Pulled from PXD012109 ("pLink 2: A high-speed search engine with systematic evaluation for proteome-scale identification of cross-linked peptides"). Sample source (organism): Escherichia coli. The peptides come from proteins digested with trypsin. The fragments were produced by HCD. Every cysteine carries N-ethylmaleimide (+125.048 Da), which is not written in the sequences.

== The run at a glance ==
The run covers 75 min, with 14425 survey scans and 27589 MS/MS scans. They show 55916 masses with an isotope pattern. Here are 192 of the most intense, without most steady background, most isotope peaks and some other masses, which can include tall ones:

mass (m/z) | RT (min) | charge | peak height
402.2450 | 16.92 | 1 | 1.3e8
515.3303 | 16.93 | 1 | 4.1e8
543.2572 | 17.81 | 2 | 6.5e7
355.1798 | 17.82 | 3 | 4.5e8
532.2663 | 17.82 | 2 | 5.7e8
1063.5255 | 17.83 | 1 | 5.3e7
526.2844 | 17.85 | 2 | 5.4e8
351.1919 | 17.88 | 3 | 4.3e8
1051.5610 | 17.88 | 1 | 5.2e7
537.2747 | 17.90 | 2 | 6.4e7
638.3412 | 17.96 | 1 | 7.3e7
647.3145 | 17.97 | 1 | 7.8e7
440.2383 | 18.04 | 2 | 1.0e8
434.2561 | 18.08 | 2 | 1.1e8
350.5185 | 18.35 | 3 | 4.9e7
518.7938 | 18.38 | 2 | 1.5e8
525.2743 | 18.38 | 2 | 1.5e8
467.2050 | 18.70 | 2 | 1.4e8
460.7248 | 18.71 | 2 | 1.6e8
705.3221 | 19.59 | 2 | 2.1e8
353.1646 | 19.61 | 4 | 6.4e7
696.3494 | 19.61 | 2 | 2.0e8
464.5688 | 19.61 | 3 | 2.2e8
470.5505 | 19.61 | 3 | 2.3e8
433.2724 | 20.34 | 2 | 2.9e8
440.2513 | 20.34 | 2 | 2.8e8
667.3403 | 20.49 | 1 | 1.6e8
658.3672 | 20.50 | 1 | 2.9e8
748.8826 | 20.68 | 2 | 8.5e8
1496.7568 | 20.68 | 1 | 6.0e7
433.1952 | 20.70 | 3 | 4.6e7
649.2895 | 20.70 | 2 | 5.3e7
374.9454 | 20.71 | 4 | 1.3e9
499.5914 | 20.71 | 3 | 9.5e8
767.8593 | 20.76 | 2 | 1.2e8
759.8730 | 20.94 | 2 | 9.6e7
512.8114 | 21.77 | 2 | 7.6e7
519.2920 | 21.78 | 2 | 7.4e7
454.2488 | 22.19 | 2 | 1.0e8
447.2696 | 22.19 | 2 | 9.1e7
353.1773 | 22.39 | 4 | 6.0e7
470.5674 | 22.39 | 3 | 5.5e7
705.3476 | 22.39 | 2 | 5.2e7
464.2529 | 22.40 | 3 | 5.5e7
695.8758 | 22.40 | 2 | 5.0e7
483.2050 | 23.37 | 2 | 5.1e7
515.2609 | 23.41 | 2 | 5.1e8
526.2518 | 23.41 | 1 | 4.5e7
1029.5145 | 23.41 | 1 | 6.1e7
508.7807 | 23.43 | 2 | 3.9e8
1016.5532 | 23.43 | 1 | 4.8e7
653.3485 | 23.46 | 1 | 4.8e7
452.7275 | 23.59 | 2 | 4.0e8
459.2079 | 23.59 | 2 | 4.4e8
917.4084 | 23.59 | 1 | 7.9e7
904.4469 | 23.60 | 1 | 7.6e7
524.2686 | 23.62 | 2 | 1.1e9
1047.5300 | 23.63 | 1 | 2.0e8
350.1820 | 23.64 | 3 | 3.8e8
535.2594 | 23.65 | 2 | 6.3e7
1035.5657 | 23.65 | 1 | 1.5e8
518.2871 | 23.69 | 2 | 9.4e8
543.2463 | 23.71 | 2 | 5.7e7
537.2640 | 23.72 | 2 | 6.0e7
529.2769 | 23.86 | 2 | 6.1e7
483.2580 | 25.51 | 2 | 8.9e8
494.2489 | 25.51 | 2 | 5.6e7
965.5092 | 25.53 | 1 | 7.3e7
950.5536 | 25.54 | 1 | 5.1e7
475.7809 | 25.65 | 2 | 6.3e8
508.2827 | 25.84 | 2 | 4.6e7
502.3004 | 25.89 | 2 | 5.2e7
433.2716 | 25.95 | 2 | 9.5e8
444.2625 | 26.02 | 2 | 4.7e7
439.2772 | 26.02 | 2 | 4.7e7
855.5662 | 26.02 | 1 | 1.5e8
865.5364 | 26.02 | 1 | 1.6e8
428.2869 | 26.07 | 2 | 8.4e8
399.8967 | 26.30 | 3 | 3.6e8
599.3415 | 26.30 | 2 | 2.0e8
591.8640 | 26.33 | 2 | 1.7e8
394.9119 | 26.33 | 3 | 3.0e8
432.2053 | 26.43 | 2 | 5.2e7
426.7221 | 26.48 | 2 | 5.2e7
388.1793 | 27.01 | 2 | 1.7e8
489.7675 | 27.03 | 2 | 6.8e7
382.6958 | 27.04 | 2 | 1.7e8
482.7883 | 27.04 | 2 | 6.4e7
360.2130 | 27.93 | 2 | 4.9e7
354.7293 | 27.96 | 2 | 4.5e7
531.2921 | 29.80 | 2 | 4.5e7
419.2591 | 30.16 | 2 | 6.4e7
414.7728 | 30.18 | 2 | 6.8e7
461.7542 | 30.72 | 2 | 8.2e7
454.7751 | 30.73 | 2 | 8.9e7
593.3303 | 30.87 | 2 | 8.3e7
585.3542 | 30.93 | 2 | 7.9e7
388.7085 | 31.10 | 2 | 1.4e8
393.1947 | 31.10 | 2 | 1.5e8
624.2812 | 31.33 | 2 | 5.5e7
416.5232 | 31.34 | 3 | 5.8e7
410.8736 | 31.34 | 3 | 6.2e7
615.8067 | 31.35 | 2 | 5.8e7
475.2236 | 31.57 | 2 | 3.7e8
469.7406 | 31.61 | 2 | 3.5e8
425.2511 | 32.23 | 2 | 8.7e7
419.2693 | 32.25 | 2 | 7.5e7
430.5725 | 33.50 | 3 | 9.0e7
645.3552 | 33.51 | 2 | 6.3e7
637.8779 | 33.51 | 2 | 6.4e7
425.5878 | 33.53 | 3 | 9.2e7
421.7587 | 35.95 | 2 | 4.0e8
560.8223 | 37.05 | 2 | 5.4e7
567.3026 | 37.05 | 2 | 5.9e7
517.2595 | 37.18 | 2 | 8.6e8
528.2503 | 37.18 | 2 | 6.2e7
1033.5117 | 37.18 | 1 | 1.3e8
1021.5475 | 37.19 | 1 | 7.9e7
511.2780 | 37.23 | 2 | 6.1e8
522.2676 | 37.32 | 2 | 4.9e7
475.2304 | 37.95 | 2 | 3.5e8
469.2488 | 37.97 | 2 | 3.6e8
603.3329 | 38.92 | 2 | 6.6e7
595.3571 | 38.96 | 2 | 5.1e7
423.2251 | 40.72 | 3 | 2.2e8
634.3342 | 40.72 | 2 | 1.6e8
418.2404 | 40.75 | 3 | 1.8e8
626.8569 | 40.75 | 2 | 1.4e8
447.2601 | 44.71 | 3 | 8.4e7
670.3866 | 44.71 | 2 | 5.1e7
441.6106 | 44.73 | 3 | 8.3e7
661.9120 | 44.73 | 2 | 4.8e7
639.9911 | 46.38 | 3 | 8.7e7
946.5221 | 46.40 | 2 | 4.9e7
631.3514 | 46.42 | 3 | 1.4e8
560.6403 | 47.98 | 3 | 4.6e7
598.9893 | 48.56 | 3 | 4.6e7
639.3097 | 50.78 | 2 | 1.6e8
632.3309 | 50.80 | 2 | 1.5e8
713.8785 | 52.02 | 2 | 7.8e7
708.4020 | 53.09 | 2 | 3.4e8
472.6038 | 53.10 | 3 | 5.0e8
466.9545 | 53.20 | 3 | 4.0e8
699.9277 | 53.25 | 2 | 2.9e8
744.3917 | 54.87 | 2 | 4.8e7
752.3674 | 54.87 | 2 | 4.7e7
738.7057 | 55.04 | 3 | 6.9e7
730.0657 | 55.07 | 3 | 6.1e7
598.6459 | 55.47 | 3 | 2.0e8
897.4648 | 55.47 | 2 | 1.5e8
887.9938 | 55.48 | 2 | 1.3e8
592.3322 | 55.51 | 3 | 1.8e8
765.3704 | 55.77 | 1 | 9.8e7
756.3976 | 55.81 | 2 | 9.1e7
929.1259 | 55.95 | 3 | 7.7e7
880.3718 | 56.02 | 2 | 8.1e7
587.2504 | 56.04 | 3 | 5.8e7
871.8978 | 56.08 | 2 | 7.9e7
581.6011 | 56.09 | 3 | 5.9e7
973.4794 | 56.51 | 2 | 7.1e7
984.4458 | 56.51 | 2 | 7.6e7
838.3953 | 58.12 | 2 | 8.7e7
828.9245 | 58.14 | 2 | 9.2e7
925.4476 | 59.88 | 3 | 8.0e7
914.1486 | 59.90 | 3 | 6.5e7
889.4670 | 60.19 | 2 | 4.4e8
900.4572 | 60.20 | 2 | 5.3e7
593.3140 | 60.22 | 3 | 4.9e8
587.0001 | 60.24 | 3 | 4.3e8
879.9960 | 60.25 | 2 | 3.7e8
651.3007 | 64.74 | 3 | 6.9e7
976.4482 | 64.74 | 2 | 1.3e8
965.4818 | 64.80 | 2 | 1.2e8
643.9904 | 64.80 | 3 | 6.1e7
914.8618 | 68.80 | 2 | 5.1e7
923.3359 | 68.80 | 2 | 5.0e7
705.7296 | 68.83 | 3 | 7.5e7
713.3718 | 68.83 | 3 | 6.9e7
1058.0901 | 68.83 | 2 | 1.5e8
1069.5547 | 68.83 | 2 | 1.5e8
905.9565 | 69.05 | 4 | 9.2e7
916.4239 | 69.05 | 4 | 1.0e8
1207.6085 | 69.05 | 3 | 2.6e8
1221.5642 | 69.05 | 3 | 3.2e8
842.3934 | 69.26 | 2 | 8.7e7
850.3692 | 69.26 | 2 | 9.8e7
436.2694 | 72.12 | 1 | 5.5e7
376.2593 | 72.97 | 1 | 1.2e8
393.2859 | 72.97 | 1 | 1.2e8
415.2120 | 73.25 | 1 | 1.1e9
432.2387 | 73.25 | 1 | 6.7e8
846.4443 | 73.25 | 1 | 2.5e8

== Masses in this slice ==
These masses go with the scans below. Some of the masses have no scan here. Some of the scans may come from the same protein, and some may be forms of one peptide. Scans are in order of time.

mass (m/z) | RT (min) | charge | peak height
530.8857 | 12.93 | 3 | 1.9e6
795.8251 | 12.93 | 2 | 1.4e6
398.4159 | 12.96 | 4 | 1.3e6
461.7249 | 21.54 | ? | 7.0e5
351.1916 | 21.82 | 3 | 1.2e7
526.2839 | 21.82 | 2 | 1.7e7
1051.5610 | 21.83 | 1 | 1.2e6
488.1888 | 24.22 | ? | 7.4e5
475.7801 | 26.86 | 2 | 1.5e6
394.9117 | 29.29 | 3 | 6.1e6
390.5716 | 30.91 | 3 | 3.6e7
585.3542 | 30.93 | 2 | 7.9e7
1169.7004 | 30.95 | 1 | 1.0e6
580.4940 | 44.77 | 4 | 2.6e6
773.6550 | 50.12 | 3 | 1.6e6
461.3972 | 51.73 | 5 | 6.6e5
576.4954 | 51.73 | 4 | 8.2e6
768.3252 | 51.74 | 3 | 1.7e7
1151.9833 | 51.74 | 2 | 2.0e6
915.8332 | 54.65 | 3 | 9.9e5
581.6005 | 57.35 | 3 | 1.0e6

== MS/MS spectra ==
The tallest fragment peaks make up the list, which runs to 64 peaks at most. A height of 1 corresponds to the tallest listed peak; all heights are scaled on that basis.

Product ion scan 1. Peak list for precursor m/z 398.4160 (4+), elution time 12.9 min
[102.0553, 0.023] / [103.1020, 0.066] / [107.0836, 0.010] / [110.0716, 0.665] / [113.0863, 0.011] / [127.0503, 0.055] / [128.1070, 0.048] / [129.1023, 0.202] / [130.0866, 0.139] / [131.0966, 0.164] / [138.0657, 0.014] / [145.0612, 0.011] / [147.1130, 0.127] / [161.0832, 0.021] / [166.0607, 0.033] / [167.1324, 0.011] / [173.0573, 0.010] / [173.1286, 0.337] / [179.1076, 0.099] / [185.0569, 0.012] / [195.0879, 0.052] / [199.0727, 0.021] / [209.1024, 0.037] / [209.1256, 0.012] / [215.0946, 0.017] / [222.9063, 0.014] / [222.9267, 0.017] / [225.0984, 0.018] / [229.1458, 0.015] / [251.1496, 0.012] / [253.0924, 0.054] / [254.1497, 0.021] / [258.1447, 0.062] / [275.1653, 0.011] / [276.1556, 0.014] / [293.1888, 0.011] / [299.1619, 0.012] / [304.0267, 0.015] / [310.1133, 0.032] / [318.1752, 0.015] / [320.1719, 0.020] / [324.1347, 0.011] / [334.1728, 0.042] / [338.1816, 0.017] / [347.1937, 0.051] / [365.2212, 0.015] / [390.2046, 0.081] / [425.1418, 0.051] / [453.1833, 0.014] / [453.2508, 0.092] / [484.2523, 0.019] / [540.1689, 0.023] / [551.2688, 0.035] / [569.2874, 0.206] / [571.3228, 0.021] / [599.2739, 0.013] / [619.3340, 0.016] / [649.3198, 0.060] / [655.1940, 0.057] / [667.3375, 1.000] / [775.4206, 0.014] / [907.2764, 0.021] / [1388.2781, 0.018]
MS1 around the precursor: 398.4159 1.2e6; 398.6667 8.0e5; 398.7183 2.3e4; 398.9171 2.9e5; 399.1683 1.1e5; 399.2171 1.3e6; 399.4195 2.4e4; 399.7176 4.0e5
Best hit: SIHGDDDDHDHAEK
Est. probability: 90%
Fragment matches: 102.0553 (imm(E)), 110.0716 (imm(H)), 129.1023 (y1-H2O), 130.0866 (y1-NH3), 147.1130 (y1), 173.1286 (a2), 258.1447 (y2-H2O), 276.1556 (y2), 310.1133 (int HGD), 320.1719 (b3-H2O), 338.1816 (b3), 347.1937 (y3), 425.1418 (int HGDD), 484.2523 (y4), 599.2739 (y5)

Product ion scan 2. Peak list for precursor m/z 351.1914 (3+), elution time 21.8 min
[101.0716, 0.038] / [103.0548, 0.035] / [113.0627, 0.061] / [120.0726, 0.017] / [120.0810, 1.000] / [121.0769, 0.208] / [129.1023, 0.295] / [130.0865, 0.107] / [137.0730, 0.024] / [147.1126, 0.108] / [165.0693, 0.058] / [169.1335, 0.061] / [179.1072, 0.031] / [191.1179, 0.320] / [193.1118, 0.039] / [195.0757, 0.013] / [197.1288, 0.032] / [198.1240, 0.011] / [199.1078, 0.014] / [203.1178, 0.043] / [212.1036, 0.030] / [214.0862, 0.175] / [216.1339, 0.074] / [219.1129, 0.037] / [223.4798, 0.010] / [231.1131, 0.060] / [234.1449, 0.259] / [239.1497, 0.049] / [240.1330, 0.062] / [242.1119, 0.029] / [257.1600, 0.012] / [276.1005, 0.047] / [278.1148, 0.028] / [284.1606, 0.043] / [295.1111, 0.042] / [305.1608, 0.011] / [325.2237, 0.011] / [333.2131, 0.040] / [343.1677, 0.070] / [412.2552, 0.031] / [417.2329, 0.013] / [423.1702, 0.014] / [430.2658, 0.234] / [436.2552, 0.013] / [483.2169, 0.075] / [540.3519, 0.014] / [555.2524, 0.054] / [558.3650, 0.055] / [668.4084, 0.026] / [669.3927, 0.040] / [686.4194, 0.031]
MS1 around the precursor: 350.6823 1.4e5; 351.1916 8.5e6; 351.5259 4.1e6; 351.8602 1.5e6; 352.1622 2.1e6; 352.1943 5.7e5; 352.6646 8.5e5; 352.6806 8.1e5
Best hit: AFM[Oxidation]QKPVSK
Est. probability: 99%
Fragment matches: 101.0716 (imm(Q)), 120.0810 (imm(F)), 129.1023 (y1-H2O), 130.0865 (y1-NH3), 147.1126 (y1), 169.1335 (int PV-CO), 191.1179 (a2), 197.1288 (int PV), 216.1339 (y2-H2O), 219.1129 (b2), 234.1449 (y2), 257.1600 (int QK), 276.1005 (int M[Oxidation]Q), 284.1606 (int PVS), 295.1111 (int FM[Oxidation]), 325.2237 (int KPV), 333.2131 (y3), 412.2552 (y4-H2O), 417.2329 (y7^2+), 423.1702 (int FM[Oxidation]Q), 430.2658 (y4), 540.3519 (y5-H2O), 558.3650 (y5), 668.4084 (y6-H2O), 669.3927 (y6-NH3), 686.4194 (y6)

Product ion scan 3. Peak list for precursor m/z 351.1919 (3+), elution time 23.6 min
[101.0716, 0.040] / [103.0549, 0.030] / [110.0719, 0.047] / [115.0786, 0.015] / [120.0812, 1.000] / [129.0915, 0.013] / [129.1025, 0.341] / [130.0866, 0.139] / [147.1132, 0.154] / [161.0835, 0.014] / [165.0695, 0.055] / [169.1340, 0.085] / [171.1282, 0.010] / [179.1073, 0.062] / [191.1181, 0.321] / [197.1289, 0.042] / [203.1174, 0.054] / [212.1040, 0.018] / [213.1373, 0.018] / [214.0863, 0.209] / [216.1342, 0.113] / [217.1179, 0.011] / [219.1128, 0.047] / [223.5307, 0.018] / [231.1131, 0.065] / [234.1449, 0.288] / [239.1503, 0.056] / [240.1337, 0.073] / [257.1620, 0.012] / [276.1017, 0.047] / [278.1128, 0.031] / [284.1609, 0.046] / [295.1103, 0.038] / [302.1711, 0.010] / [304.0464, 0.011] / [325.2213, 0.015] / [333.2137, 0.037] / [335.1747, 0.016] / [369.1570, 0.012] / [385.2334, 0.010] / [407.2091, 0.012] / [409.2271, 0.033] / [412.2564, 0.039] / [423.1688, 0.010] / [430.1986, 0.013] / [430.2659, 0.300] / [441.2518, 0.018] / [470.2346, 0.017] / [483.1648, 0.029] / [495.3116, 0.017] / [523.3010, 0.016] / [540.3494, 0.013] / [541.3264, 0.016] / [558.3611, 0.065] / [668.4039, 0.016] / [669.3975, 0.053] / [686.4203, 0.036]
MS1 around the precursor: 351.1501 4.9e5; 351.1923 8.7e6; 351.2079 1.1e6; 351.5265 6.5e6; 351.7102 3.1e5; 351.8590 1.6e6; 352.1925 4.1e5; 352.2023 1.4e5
The same precursor as scan 2, but 2 min later. The peaks in common include scan 2's b2, y1, y2, y3, y4, y5 and y6.
Best hit: AFM[Oxidation]QKPVSK
Est. probability: 99%
Fragment matches: 101.0716 (imm(Q)), 120.0812 (imm(F)), 129.1025 (y1-H2O), 130.0866 (y1-NH3), 147.1132 (y1), 169.1340 (int PV-CO), 191.1181 (a2), 197.1289 (int PV), 216.1342 (y2-H2O), 217.1179 (y2-NH3), 219.1128 (b2), 234.1449 (y2), 257.1620 (int QK), 276.1017 (int M[Oxidation]Q), 284.1609 (int PVS), 295.1103 (int FM[Oxidation]), 325.2213 (int KPV), 333.2137 (y3), 412.2564 (y4-H2O), 423.1688 (int FM[Oxidation]Q), 430.2659 (y4), 540.3494 (y5-H2O), 558.3611 (y5), 668.4039 (y6-H2O), 669.3975 (y6-NH3), 686.4203 (y6)

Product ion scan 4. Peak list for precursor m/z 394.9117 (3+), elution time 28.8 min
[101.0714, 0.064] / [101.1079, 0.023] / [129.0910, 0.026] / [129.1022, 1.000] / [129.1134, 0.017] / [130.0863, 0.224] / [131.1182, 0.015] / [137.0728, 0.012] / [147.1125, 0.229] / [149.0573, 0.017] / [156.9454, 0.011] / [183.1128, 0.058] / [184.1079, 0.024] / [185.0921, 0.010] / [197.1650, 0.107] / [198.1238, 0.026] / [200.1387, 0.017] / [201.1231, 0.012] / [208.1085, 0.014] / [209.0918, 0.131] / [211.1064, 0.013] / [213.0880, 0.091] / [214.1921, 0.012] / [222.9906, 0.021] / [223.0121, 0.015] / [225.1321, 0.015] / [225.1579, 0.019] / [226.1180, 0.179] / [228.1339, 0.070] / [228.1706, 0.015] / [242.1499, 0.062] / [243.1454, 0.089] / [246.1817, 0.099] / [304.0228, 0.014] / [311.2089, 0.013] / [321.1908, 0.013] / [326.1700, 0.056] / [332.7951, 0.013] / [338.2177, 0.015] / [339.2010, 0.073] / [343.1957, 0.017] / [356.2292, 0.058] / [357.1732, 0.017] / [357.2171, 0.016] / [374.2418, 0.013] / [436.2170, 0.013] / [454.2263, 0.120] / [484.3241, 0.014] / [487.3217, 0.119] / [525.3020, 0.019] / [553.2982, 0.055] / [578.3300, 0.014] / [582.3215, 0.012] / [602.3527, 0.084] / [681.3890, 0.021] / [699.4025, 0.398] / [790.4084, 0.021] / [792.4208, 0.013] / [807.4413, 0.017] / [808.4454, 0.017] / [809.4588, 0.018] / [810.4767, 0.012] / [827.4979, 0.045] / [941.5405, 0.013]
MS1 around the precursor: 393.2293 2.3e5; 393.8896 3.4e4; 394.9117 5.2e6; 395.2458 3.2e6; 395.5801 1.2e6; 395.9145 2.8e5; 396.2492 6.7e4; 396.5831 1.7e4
Best hit: KLNKPDLQVK
Est. probability: 99%
Fragment matches: 101.0714 (imm(Q)), 101.1079 (a1), 129.1022 (y1-H2O), 130.0863 (y1-NH3), 147.1125 (y1), 214.1921 (a2), 225.1579 (b2-NH3), 228.1706 (y2-H2O), 246.1817 (y2), 326.1700 (int PDL), 338.2177 (b3-H2O), 339.2010 (b3-NH3), 356.2292 (b3), 357.2171 (y3-NH3), 374.2418 (y3), 454.2263 (int PDLQ), 484.3241 (b4), 487.3217 (y4), 553.2982 (int PDLQV), 602.3527 (y5), 681.3890 (y6-H2O), 699.4025 (y6), 810.4767 (y7-NH3), 827.4979 (y7), 941.5405 (y8)

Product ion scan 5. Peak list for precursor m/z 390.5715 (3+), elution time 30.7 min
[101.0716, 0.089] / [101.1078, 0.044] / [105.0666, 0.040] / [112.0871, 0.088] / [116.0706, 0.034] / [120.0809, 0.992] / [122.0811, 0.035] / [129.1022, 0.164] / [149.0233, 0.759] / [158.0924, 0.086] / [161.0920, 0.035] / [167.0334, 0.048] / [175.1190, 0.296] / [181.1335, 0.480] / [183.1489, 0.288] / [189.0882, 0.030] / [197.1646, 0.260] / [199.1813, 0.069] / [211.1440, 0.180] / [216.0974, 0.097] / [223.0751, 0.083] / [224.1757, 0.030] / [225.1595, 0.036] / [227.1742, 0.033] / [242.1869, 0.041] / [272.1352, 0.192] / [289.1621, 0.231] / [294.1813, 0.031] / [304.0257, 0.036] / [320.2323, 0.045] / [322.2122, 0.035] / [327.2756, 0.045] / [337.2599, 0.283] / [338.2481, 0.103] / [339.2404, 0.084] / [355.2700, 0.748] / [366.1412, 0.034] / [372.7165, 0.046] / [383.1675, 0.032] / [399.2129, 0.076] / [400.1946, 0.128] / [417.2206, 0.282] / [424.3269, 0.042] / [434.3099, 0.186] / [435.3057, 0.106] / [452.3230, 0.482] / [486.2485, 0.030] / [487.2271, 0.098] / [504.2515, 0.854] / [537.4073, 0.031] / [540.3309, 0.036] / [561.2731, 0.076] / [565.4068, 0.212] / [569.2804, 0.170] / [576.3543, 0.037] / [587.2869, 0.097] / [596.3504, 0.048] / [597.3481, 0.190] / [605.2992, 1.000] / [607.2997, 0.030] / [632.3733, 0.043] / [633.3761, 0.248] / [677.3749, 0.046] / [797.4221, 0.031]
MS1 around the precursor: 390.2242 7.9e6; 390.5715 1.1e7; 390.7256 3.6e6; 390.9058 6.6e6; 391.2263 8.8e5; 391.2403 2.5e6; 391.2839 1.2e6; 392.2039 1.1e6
Best hit: KLIPITSQNR
Est. probability: 99%
Fragment matches: 101.0716 (imm(Q)), 101.1078 (a1), 112.0871 (imm(R-NH3)), 158.0924 (y1-NH3), 161.0920 (int TS-CO), 175.1190 (y1), 183.1489 (int IP-CO), 189.0882 (int TS), 199.1813 (int LI-CO), 211.1440 (int IP), 216.0974 (int SQ), 224.1757 (b2-H2O), 225.1595 (b2-NH3), 227.1742 (int LI), 242.1869 (b2), 272.1352 (y2-NH3), 289.1621 (y2), 327.2756 (a3), 337.2599 (b3-H2O), 355.2700 (b3), 399.2129 (y7-H2O^2+), 400.1946 (y3-NH3), 417.2206 (y3), 424.3269 (a4), 434.3099 (b4-H2O), 452.3230 (b4), 487.2271 (y4-NH3), 504.2515 (y4), 565.4068 (b5), 587.2869 (y5-H2O), 605.2992 (y5), 797.4221 (y7-H2O)

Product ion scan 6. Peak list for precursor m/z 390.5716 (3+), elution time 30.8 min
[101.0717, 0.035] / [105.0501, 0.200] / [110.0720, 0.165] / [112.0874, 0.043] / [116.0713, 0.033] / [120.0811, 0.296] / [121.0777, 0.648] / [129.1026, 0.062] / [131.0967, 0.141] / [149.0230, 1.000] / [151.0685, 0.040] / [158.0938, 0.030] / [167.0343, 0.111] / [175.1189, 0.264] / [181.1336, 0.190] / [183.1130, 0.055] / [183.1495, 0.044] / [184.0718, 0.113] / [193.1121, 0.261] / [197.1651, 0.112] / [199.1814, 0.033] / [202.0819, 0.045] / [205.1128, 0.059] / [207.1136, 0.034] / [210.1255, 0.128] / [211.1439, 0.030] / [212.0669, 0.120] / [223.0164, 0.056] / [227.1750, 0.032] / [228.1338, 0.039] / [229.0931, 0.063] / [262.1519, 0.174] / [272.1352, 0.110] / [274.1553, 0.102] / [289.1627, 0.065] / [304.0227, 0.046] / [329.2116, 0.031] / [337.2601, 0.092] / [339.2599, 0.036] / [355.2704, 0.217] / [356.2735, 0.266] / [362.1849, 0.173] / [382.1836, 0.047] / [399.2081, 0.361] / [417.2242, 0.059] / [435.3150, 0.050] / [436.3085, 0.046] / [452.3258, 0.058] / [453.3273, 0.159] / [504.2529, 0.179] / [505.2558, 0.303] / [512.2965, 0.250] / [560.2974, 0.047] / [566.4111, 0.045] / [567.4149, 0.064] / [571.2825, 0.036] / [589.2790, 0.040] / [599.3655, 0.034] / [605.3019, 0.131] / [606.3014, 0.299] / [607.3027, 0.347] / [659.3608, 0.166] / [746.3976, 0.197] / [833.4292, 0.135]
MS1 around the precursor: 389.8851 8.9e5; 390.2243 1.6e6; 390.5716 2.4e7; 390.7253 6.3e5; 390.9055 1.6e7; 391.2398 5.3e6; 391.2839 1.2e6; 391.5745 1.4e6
The same precursor as scan 5 and at about the same time. Recurring here: that scan's b3, b4, y1, y2, y3, y4 and y5.
Best hit: KLIPITSQNR
Est. probability: 99%
Fragment matches: 101.0717 (imm(Q)), 112.0874 (imm(R-NH3)), 158.0938 (y1-NH3), 175.1189 (y1), 272.1352 (y2-NH3), 289.1627 (y2), 337.2601 (b3-H2O), 355.2704 (b3), 399.2081 (y3-H2O), 417.2242 (y3), 452.3258 (b4), 504.2529 (y4), 512.2965 (y9-H2O^2+), 605.3019 (y5)

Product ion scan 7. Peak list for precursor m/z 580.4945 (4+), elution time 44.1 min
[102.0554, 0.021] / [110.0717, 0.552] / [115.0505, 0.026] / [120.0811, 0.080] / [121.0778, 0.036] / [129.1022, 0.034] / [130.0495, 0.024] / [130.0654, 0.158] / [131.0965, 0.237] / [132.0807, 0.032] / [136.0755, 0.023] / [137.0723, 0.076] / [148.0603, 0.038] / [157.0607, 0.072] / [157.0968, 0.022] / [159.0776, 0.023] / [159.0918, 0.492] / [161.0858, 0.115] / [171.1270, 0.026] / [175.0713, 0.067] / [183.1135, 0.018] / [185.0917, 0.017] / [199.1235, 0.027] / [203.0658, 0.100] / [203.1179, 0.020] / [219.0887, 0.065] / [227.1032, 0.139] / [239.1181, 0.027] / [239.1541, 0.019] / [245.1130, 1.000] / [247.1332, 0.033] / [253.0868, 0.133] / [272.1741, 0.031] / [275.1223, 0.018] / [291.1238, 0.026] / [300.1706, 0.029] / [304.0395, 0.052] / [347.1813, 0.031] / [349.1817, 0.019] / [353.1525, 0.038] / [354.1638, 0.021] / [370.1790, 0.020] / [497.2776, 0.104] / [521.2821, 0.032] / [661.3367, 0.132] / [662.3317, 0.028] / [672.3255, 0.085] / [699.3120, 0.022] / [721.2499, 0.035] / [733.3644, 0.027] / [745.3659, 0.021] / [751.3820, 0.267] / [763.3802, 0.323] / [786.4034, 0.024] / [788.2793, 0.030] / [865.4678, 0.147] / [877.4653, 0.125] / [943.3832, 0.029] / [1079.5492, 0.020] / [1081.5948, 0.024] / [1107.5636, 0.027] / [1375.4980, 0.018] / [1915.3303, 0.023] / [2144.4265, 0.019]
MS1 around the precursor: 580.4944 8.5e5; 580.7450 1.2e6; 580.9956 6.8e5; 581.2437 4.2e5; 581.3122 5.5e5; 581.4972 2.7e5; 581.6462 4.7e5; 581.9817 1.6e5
Best hit: SDEDHHHGDFNM[Oxidation]HLWLSPE
Est. probability: 75%
Could also be: other, 25%
Fragment matches: 102.0554 (imm(E)), 110.0717 (imm(H)), 120.0811 (imm(F)), 130.0495 (y1-H2O), 148.0603 (y1), 157.0968 (int SP-CO), 159.0918 (imm(W)), 175.0713 (a2), 185.0917 (int SP), 203.0658 (b2), 227.1032 (y2-H2O), 245.1130 (y2), 272.1741 (int LW-CO), 275.1223 (int HH), 300.1706 (int LW), 721.2499 (b6), 788.2793 (b13^2+)

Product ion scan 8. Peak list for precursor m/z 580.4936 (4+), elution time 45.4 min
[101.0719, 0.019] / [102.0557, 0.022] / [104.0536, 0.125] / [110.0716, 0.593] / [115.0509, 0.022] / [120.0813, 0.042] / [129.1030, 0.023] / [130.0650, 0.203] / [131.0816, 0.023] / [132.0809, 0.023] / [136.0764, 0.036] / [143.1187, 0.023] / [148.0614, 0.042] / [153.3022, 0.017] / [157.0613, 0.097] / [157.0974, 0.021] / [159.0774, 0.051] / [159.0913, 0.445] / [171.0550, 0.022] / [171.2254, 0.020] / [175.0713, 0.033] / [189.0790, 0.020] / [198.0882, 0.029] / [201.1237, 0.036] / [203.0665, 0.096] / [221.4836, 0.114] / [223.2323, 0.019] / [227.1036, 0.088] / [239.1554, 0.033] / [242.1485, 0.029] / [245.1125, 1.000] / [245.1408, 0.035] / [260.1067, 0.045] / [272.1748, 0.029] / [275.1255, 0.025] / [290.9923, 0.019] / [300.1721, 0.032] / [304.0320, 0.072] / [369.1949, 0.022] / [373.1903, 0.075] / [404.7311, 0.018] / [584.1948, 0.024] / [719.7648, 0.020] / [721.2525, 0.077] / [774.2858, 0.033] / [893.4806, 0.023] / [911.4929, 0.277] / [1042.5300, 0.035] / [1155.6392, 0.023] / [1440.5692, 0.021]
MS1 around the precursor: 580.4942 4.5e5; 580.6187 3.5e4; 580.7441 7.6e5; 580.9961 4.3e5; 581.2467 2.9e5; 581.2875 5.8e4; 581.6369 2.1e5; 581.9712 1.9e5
Best hit: SDEDHHHGDFNM[Oxidation]HLWLSPE
Est. probability: 80%
Could also be: other, 20%
Fragment matches: 102.0557 (imm(E)), 104.0536 (imm(M)), 110.0716 (imm(H)), 120.0813 (imm(F)), 148.0614 (y1), 159.0913 (imm(W)), 175.0713 (a2), 201.1237 (int LS), 203.0665 (b2), 227.1036 (y2-H2O), 245.1125 (y2), 272.1748 (int LW-CO), 275.1255 (int HH), 300.1721 (int LW), 584.1948 (b5), 719.7648 (b12^2+), 721.2525 (b6)

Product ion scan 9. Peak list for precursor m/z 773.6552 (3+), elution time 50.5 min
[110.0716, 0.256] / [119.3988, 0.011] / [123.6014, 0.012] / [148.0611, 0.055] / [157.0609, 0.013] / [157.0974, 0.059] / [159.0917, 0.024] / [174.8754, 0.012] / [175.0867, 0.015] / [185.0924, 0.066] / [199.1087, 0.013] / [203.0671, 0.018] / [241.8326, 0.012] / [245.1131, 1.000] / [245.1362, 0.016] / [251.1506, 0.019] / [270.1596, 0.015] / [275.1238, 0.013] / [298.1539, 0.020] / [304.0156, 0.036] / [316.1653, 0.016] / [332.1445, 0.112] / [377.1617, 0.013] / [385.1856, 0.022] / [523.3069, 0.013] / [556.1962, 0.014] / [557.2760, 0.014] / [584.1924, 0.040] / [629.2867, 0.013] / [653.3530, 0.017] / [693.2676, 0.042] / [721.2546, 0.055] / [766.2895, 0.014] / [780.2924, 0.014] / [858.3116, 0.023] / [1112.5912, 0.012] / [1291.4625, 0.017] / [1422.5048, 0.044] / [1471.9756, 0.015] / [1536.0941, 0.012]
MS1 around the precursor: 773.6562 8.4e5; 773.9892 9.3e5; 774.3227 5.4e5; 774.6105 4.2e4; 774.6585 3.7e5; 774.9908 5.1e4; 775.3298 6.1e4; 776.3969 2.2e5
Best hit: SDEDHHHGDFNMHLW[Oxidation]LSPE
Est. probability: 75%
Could also be: SDEDHHHGDFNM[Oxidation]HLWLSPE, 20%
Fragment matches for the first candidate: 110.0716 (imm(H)), 148.0611 (y1), 157.0974 (int SP-CO), 159.0917 (imm(W)), 185.0924 (int SP), 203.0671 (b2), 245.1131 (y2), 251.1506 (int HL), 275.1238 (int HH), 316.1653 (int LW[Oxidation]), 332.1445 (y3), 556.1962 (a5), 584.1924 (b5), 629.2867 (y5-H2O), 721.2546 (b6), 780.2924 (b13^2+), 858.3116 (b7), 1291.4625 (b11), 1422.5048 (b12)

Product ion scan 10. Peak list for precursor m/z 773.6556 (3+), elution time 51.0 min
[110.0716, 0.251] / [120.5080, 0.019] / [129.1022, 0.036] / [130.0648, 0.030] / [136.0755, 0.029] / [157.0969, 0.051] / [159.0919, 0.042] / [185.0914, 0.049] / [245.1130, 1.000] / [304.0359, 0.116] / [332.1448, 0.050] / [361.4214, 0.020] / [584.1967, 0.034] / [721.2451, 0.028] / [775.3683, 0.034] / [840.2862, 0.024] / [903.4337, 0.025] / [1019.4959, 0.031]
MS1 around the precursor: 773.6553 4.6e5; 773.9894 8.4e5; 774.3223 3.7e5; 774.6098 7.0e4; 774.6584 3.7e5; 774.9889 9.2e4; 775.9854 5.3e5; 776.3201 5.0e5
Best hit: SDEDHHHGDFNM[Oxidation]HLWLSPE
Est. probability: 50%
Could also be: SDEDHHHGDFNMHLW[Oxidation]LSPE, 5%; other, 45%
Fragment matches for the first candidate: 110.0716 (imm(H)), 157.0969 (int SP-CO), 159.0919 (imm(W)), 185.0914 (int SP), 245.1130 (y2), 332.1448 (y3), 584.1967 (b5), 721.2451 (b6), 840.2862 (b7-H2O)

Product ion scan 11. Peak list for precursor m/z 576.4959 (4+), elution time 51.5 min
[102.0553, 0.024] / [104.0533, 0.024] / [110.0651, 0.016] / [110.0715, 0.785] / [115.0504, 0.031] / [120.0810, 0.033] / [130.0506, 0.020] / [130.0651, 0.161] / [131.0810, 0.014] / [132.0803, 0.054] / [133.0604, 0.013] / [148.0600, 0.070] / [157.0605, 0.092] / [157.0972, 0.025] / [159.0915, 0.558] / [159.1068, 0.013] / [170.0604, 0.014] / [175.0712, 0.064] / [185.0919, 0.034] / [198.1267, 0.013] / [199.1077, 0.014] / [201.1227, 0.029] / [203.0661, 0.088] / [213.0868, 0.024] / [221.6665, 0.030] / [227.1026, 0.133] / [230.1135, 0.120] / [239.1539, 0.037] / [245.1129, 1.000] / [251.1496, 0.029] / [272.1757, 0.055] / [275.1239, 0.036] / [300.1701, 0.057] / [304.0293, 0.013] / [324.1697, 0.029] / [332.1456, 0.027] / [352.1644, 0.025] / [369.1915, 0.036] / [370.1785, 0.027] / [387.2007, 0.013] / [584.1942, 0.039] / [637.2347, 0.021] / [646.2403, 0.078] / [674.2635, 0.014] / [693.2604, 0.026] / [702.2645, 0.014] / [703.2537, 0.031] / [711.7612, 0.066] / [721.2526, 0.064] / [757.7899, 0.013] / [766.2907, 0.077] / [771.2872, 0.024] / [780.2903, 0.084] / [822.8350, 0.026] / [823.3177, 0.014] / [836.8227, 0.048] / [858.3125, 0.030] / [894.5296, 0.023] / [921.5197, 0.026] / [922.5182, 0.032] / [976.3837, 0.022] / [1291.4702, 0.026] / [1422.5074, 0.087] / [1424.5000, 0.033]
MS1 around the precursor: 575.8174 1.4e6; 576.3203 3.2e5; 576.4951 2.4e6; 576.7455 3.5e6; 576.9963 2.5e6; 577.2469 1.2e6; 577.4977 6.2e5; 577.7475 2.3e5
Best hit: SDEDHHHGDFNMHLWLSPE
Est. probability: 99%
Fragment matches: 102.0553 (imm(E)), 104.0533 (imm(M)), 110.0715 (imm(H)), 120.0810 (imm(F)), 130.0506 (y1-H2O), 148.0600 (y1), 157.0972 (int SP-CO), 159.0915 (imm(W)), 175.0712 (a2), 185.0919 (int SP), 201.1227 (int LS), 203.0661 (b2), 227.1026 (y2-H2O), 245.1129 (y2), 251.1496 (int HL), 272.1757 (int LW-CO), 275.1239 (int HH), 300.1701 (int LW), 332.1456 (y3), 369.1915 (int WLS-H2O), 387.2007 (int WLS), 584.1942 (b5), 637.2347 (b11-H2O^2+), 646.2403 (b11^2+), 693.2604 (a6), 711.7612 (b12^2+), 721.2526 (b6), 771.2872 (b13-H2O^2+), 780.2903 (b13^2+), 836.8227 (b14^2+), 858.3125 (b7), 1291.4702 (b11), 1422.5074 (b12)

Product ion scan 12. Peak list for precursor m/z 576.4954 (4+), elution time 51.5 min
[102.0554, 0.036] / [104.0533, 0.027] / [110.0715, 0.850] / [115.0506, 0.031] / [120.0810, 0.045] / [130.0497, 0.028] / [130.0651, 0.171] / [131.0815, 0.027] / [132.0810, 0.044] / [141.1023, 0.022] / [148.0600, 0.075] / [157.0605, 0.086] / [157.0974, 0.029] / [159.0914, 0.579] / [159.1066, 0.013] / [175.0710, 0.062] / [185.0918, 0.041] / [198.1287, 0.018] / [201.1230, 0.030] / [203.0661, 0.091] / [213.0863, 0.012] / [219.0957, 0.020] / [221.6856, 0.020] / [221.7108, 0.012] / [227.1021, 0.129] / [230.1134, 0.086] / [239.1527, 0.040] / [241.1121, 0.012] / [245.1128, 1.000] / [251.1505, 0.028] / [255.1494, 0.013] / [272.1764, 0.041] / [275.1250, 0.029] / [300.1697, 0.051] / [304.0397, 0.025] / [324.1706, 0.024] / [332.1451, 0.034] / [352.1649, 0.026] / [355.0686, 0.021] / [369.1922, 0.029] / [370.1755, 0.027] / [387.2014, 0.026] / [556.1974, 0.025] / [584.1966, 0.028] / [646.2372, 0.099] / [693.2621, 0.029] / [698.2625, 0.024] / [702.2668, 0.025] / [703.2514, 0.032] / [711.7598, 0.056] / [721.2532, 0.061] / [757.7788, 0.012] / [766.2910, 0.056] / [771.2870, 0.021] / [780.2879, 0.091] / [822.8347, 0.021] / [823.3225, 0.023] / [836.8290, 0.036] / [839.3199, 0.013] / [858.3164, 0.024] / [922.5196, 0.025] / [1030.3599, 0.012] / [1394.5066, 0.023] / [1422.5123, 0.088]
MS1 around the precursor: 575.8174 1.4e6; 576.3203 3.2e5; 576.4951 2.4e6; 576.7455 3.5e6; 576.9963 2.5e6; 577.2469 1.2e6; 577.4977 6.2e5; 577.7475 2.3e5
The same precursor as scan 11 and at about the same time. Recurring here: scan 11's b11^2+, b12, b12^2+, b13^2+, b14^2+, y1, y2 and y3.
Best hit: SDEDHHHGDFNMHLWLSPE
Est. probability: 99%
Fragment matches: 102.0554 (imm(E)), 104.0533 (imm(M)), 110.0715 (imm(H)), 120.0810 (imm(F)), 130.0497 (y1-H2O), 148.0600 (y1), 157.0974 (int SP-CO), 159.0914 (imm(W)), 175.0710 (a2), 185.0918 (int SP), 201.1230 (int LS), 203.0661 (b2), 227.1021 (y2-H2O), 245.1128 (y2), 251.1505 (int HL), 272.1764 (int LW-CO), 275.1250 (int HH), 300.1697 (int LW), 332.1451 (y3), 369.1922 (int WLS-H2O), 387.2014 (int WLS), 556.1974 (a5), 584.1966 (b5), 646.2372 (b11^2+), 693.2621 (a6), 711.7598 (b12^2+), 721.2532 (b6), 771.2870 (b13-H2O^2+), 780.2879 (b13^2+), 836.8290 (b14^2+), 858.3164 (b7), 1030.3599 (b9), 1422.5123 (b12)

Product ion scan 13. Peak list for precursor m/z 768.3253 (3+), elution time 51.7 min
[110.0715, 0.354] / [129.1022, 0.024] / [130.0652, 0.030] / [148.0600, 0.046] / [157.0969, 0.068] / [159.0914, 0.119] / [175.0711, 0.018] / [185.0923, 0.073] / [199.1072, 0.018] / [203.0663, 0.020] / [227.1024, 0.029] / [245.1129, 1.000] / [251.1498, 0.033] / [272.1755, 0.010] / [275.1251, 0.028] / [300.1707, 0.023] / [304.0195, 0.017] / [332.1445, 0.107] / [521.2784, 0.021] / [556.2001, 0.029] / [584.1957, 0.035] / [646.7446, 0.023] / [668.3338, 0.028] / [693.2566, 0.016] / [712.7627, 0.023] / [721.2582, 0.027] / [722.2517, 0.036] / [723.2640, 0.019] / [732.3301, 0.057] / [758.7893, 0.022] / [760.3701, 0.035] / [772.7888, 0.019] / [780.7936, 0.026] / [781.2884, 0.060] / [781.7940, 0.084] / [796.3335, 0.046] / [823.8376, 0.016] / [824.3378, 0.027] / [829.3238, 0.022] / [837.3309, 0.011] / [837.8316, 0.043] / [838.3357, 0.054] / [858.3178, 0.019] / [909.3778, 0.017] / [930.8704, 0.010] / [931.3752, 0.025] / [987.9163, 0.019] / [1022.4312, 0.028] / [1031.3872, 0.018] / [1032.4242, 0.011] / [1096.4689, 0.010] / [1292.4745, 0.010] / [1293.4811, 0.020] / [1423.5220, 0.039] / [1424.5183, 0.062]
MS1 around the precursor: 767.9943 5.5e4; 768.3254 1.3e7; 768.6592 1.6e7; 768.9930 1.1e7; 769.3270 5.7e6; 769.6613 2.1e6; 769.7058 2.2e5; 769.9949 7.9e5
Same neutral mass as scan 11, in a different charge state and at about the same time. Recurring here: scan 11's b2, b5, b6, b7, y1, y2 and y3.
Best hit: SDEDHHHGDFNMHLWLSPE
Est. probability: 90%
Fragment matches: 110.0715 (imm(H)), 148.0600 (y1), 157.0969 (int SP-CO), 159.0914 (imm(W)), 175.0711 (a2), 185.0923 (int SP), 203.0663 (b2), 227.1024 (y2-H2O), 245.1129 (y2), 251.1498 (int HL), 272.1755 (int LW-CO), 275.1251 (int HH), 300.1707 (int LW), 332.1445 (y3), 556.2001 (a5), 584.1957 (b5), 693.2566 (a6), 721.2582 (b6), 858.3178 (b7)

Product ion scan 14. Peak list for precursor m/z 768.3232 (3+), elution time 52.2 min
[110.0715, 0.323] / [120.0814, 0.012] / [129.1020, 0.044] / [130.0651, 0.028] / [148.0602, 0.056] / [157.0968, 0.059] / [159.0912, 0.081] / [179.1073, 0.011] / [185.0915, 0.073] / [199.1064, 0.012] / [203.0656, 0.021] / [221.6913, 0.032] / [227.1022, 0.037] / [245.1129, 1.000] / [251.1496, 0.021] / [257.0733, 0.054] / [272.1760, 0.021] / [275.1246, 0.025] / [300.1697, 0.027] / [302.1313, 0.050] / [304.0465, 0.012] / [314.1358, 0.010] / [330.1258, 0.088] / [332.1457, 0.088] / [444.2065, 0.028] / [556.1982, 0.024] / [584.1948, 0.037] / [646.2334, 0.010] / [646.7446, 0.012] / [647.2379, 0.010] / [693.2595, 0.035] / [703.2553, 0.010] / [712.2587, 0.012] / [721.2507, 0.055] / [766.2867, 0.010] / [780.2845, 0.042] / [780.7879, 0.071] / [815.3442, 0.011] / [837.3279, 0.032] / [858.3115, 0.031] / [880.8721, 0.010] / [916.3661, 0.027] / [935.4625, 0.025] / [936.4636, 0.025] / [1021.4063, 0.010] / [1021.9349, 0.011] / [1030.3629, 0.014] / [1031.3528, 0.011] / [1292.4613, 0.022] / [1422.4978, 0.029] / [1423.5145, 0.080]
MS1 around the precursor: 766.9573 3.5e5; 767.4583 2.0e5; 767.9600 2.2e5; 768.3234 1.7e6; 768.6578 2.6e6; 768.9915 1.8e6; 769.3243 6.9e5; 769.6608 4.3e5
Same neutral mass as scan 12, in a different charge state. Shared peaks include scan 12's b7, b9, b11^2+, b12, b13^2+, y1, y2 and y3.
Best hit: SDEDHHHGDFNMHLWLSPE
Est. probability: 99%
Fragment matches: 110.0715 (imm(H)), 120.0814 (imm(F)), 148.0602 (y1), 157.0968 (int SP-CO), 159.0912 (imm(W)), 185.0915 (int SP), 203.0656 (b2), 227.1022 (y2-H2O), 245.1129 (y2), 251.1496 (int HL), 272.1760 (int LW-CO), 275.1246 (int HH), 300.1697 (int LW), 314.1358 (y3-H2O), 332.1457 (y3), 556.1982 (a5), 584.1948 (b5), 646.2334 (b11^2+), 693.2595 (a6), 721.2507 (b6), 780.2845 (b13^2+), 780.7879 (b13^2+ isotope), 858.3115 (b7), 1021.4063 (b17-NH3^2+), 1030.3629 (b9), 1422.4978 (b12)

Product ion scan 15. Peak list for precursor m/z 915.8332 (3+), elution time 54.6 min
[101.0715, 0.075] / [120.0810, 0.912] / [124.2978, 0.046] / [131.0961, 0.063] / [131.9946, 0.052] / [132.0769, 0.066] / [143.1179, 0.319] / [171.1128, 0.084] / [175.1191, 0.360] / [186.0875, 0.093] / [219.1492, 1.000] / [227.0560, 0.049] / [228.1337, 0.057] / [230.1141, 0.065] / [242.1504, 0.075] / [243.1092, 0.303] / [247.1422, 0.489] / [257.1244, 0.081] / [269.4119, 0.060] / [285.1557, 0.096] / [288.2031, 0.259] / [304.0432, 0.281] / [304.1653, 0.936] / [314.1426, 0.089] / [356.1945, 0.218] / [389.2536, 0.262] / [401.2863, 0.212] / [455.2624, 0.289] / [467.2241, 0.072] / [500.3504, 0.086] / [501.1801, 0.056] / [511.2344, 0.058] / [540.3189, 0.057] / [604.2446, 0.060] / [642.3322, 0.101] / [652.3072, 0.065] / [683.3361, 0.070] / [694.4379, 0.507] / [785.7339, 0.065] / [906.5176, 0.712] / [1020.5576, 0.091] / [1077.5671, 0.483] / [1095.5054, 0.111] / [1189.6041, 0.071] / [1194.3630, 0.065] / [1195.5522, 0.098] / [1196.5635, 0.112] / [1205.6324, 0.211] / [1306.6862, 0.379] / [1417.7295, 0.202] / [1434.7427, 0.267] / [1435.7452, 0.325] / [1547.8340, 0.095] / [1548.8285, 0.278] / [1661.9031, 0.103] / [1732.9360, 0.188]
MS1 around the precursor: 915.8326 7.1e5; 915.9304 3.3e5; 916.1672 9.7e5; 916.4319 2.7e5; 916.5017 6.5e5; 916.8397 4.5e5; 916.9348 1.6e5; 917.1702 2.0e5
Best hit: FVGINQAGQVALLQTQGNPDGHVILR
Est. probability: 99%
Fragment matches: 101.0715 (imm(Q)), 120.0810 (imm(F)), 143.1179 (int GI-CO), 171.1128 (int GI), 175.1191 (y1), 186.0875 (int GQ), 219.1492 (a2), 228.1337 (int IN), 230.1141 (int QT), 242.1504 (int LQ), 243.1092 (int NQ), 247.1422 (b2), 257.1244 (int QAG), 285.1557 (int GIN), 288.2031 (y2), 304.1653 (b3), 356.1945 (int INQ), 401.2863 (y3), 500.3504 (y4), 642.3322 (b6-NH3), 694.4379 (y6), 906.5176 (y8), 1020.5576 (y9), 1077.5671 (y10), 1205.6324 (y11), 1306.6862 (y12), 1417.7295 (y13-NH3), 1434.7427 (y13), 1435.7452 (y13 isotope), 1547.8340 (y14)

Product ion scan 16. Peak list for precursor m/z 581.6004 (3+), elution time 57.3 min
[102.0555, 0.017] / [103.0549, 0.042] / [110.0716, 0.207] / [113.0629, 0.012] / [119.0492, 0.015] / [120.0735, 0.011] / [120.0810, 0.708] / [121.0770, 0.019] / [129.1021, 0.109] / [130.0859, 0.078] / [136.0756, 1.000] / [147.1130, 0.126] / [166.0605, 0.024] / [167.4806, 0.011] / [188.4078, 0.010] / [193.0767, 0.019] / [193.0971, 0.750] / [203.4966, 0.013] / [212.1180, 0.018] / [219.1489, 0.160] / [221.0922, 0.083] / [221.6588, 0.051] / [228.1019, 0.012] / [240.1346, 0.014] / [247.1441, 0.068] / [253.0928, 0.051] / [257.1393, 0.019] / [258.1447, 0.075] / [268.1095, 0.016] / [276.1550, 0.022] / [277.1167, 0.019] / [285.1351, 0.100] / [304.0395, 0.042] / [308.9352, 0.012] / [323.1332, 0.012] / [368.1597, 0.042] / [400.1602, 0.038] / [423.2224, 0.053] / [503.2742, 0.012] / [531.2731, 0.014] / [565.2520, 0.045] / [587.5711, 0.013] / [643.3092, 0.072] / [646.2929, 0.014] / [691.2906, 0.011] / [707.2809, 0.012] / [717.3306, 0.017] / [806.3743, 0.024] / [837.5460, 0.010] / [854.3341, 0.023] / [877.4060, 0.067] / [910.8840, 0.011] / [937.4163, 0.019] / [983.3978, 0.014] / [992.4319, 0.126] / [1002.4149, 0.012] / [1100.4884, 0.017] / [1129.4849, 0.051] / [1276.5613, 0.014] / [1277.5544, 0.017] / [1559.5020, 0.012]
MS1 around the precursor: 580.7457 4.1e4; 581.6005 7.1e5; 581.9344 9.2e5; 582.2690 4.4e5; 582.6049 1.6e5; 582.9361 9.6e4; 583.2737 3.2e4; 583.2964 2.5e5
Best hit: GYFVFHDAYGYFEK
Est. probability: 99%
Fragment matches: 102.0555 (imm(E)), 110.0716 (imm(H)), 120.0810 (imm(F)), 129.1021 (y1-H2O), 130.0859 (y1-NH3), 136.0756 (imm(Y)), 147.1130 (y1), 193.0971 (a2), 212.1180 (y3^2+), 219.1489 (int FV-CO), 221.0922 (b2), 247.1441 (int FV), 253.0928 (int HD), 258.1447 (y2-H2O), 276.1550 (y2), 277.1167 (int FE), 285.1351 (y4-NH3^2+), 368.1597 (b3), 400.1602 (int FHD), 423.2224 (y3), 531.2731 (int FVFH), 565.2520 (y9^2+), 643.3092 (y5), 806.3743 (y6), 877.4060 (y7), 937.4163 (b8), 992.4319 (y8), 1100.4884 (b9), 1129.4849 (y9), 1276.5613 (y10), 1277.5544 (y10 isotope)

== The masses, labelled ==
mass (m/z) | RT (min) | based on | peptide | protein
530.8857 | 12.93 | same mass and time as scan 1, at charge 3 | SIHGDDDDHDHAEK | znuA
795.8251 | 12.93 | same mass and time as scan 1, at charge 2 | SIHGDDDDHDHAEK | znuA
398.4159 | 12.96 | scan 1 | SIHGDDDDHDHAEK | znuA
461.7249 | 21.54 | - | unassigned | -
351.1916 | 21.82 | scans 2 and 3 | AFM[Oxidation]QKPVSK | znuA
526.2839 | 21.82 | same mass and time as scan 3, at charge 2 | AFM[Oxidation]QKPVSK | znuA
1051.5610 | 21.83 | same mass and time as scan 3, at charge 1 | AFM[Oxidation]QKPVSK | znuA
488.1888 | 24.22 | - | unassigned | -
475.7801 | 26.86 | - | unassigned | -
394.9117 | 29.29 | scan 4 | KLNKPDLQVK | gltI
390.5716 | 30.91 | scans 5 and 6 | KLIPITSQNR | gltI
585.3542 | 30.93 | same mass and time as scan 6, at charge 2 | KLIPITSQNR | gltI
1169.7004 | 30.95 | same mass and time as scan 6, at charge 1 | KLIPITSQNR | gltI
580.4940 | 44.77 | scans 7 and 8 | SDEDHHHGDFNM[Oxidation]HLWLSPE (uncertain) | znuA, if the peptide is right
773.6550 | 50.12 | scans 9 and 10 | SDEDHHHGDFNMHLW[Oxidation]LSPE (site uncertain) | znuA
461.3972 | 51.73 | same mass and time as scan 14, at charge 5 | SDEDHHHGDFNMHLWLSPE | znuA
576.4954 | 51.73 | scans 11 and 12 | SDEDHHHGDFNMHLWLSPE | znuA
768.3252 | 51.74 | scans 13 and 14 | SDEDHHHGDFNMHLWLSPE | znuA
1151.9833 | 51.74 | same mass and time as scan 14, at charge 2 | SDEDHHHGDFNMHLWLSPE | znuA
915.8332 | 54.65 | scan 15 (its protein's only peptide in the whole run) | FVGINQAGQVALLQTQGNPDGHVILR | aroF (rests on one peptide)
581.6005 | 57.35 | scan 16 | GYFVFHDAYGYFEK | znuA

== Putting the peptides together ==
- Scans 1, 2, 3, 9, 11, 12, 13, 14 and 16: 4 peptides of High-affinity zinc uptake system protein ZnuA (znuA, P39172). These scans cover residues 87-95, 117-149 and 202-215 of its 310 residues. Scans 7, 8 and 10 may belong here too.
- Scans 4, 5 and 6: 2 peptides of Glutamate/aspartate import solute-binding protein (gltI, P37902). These scans cover residues 80-98 of its 302 residues.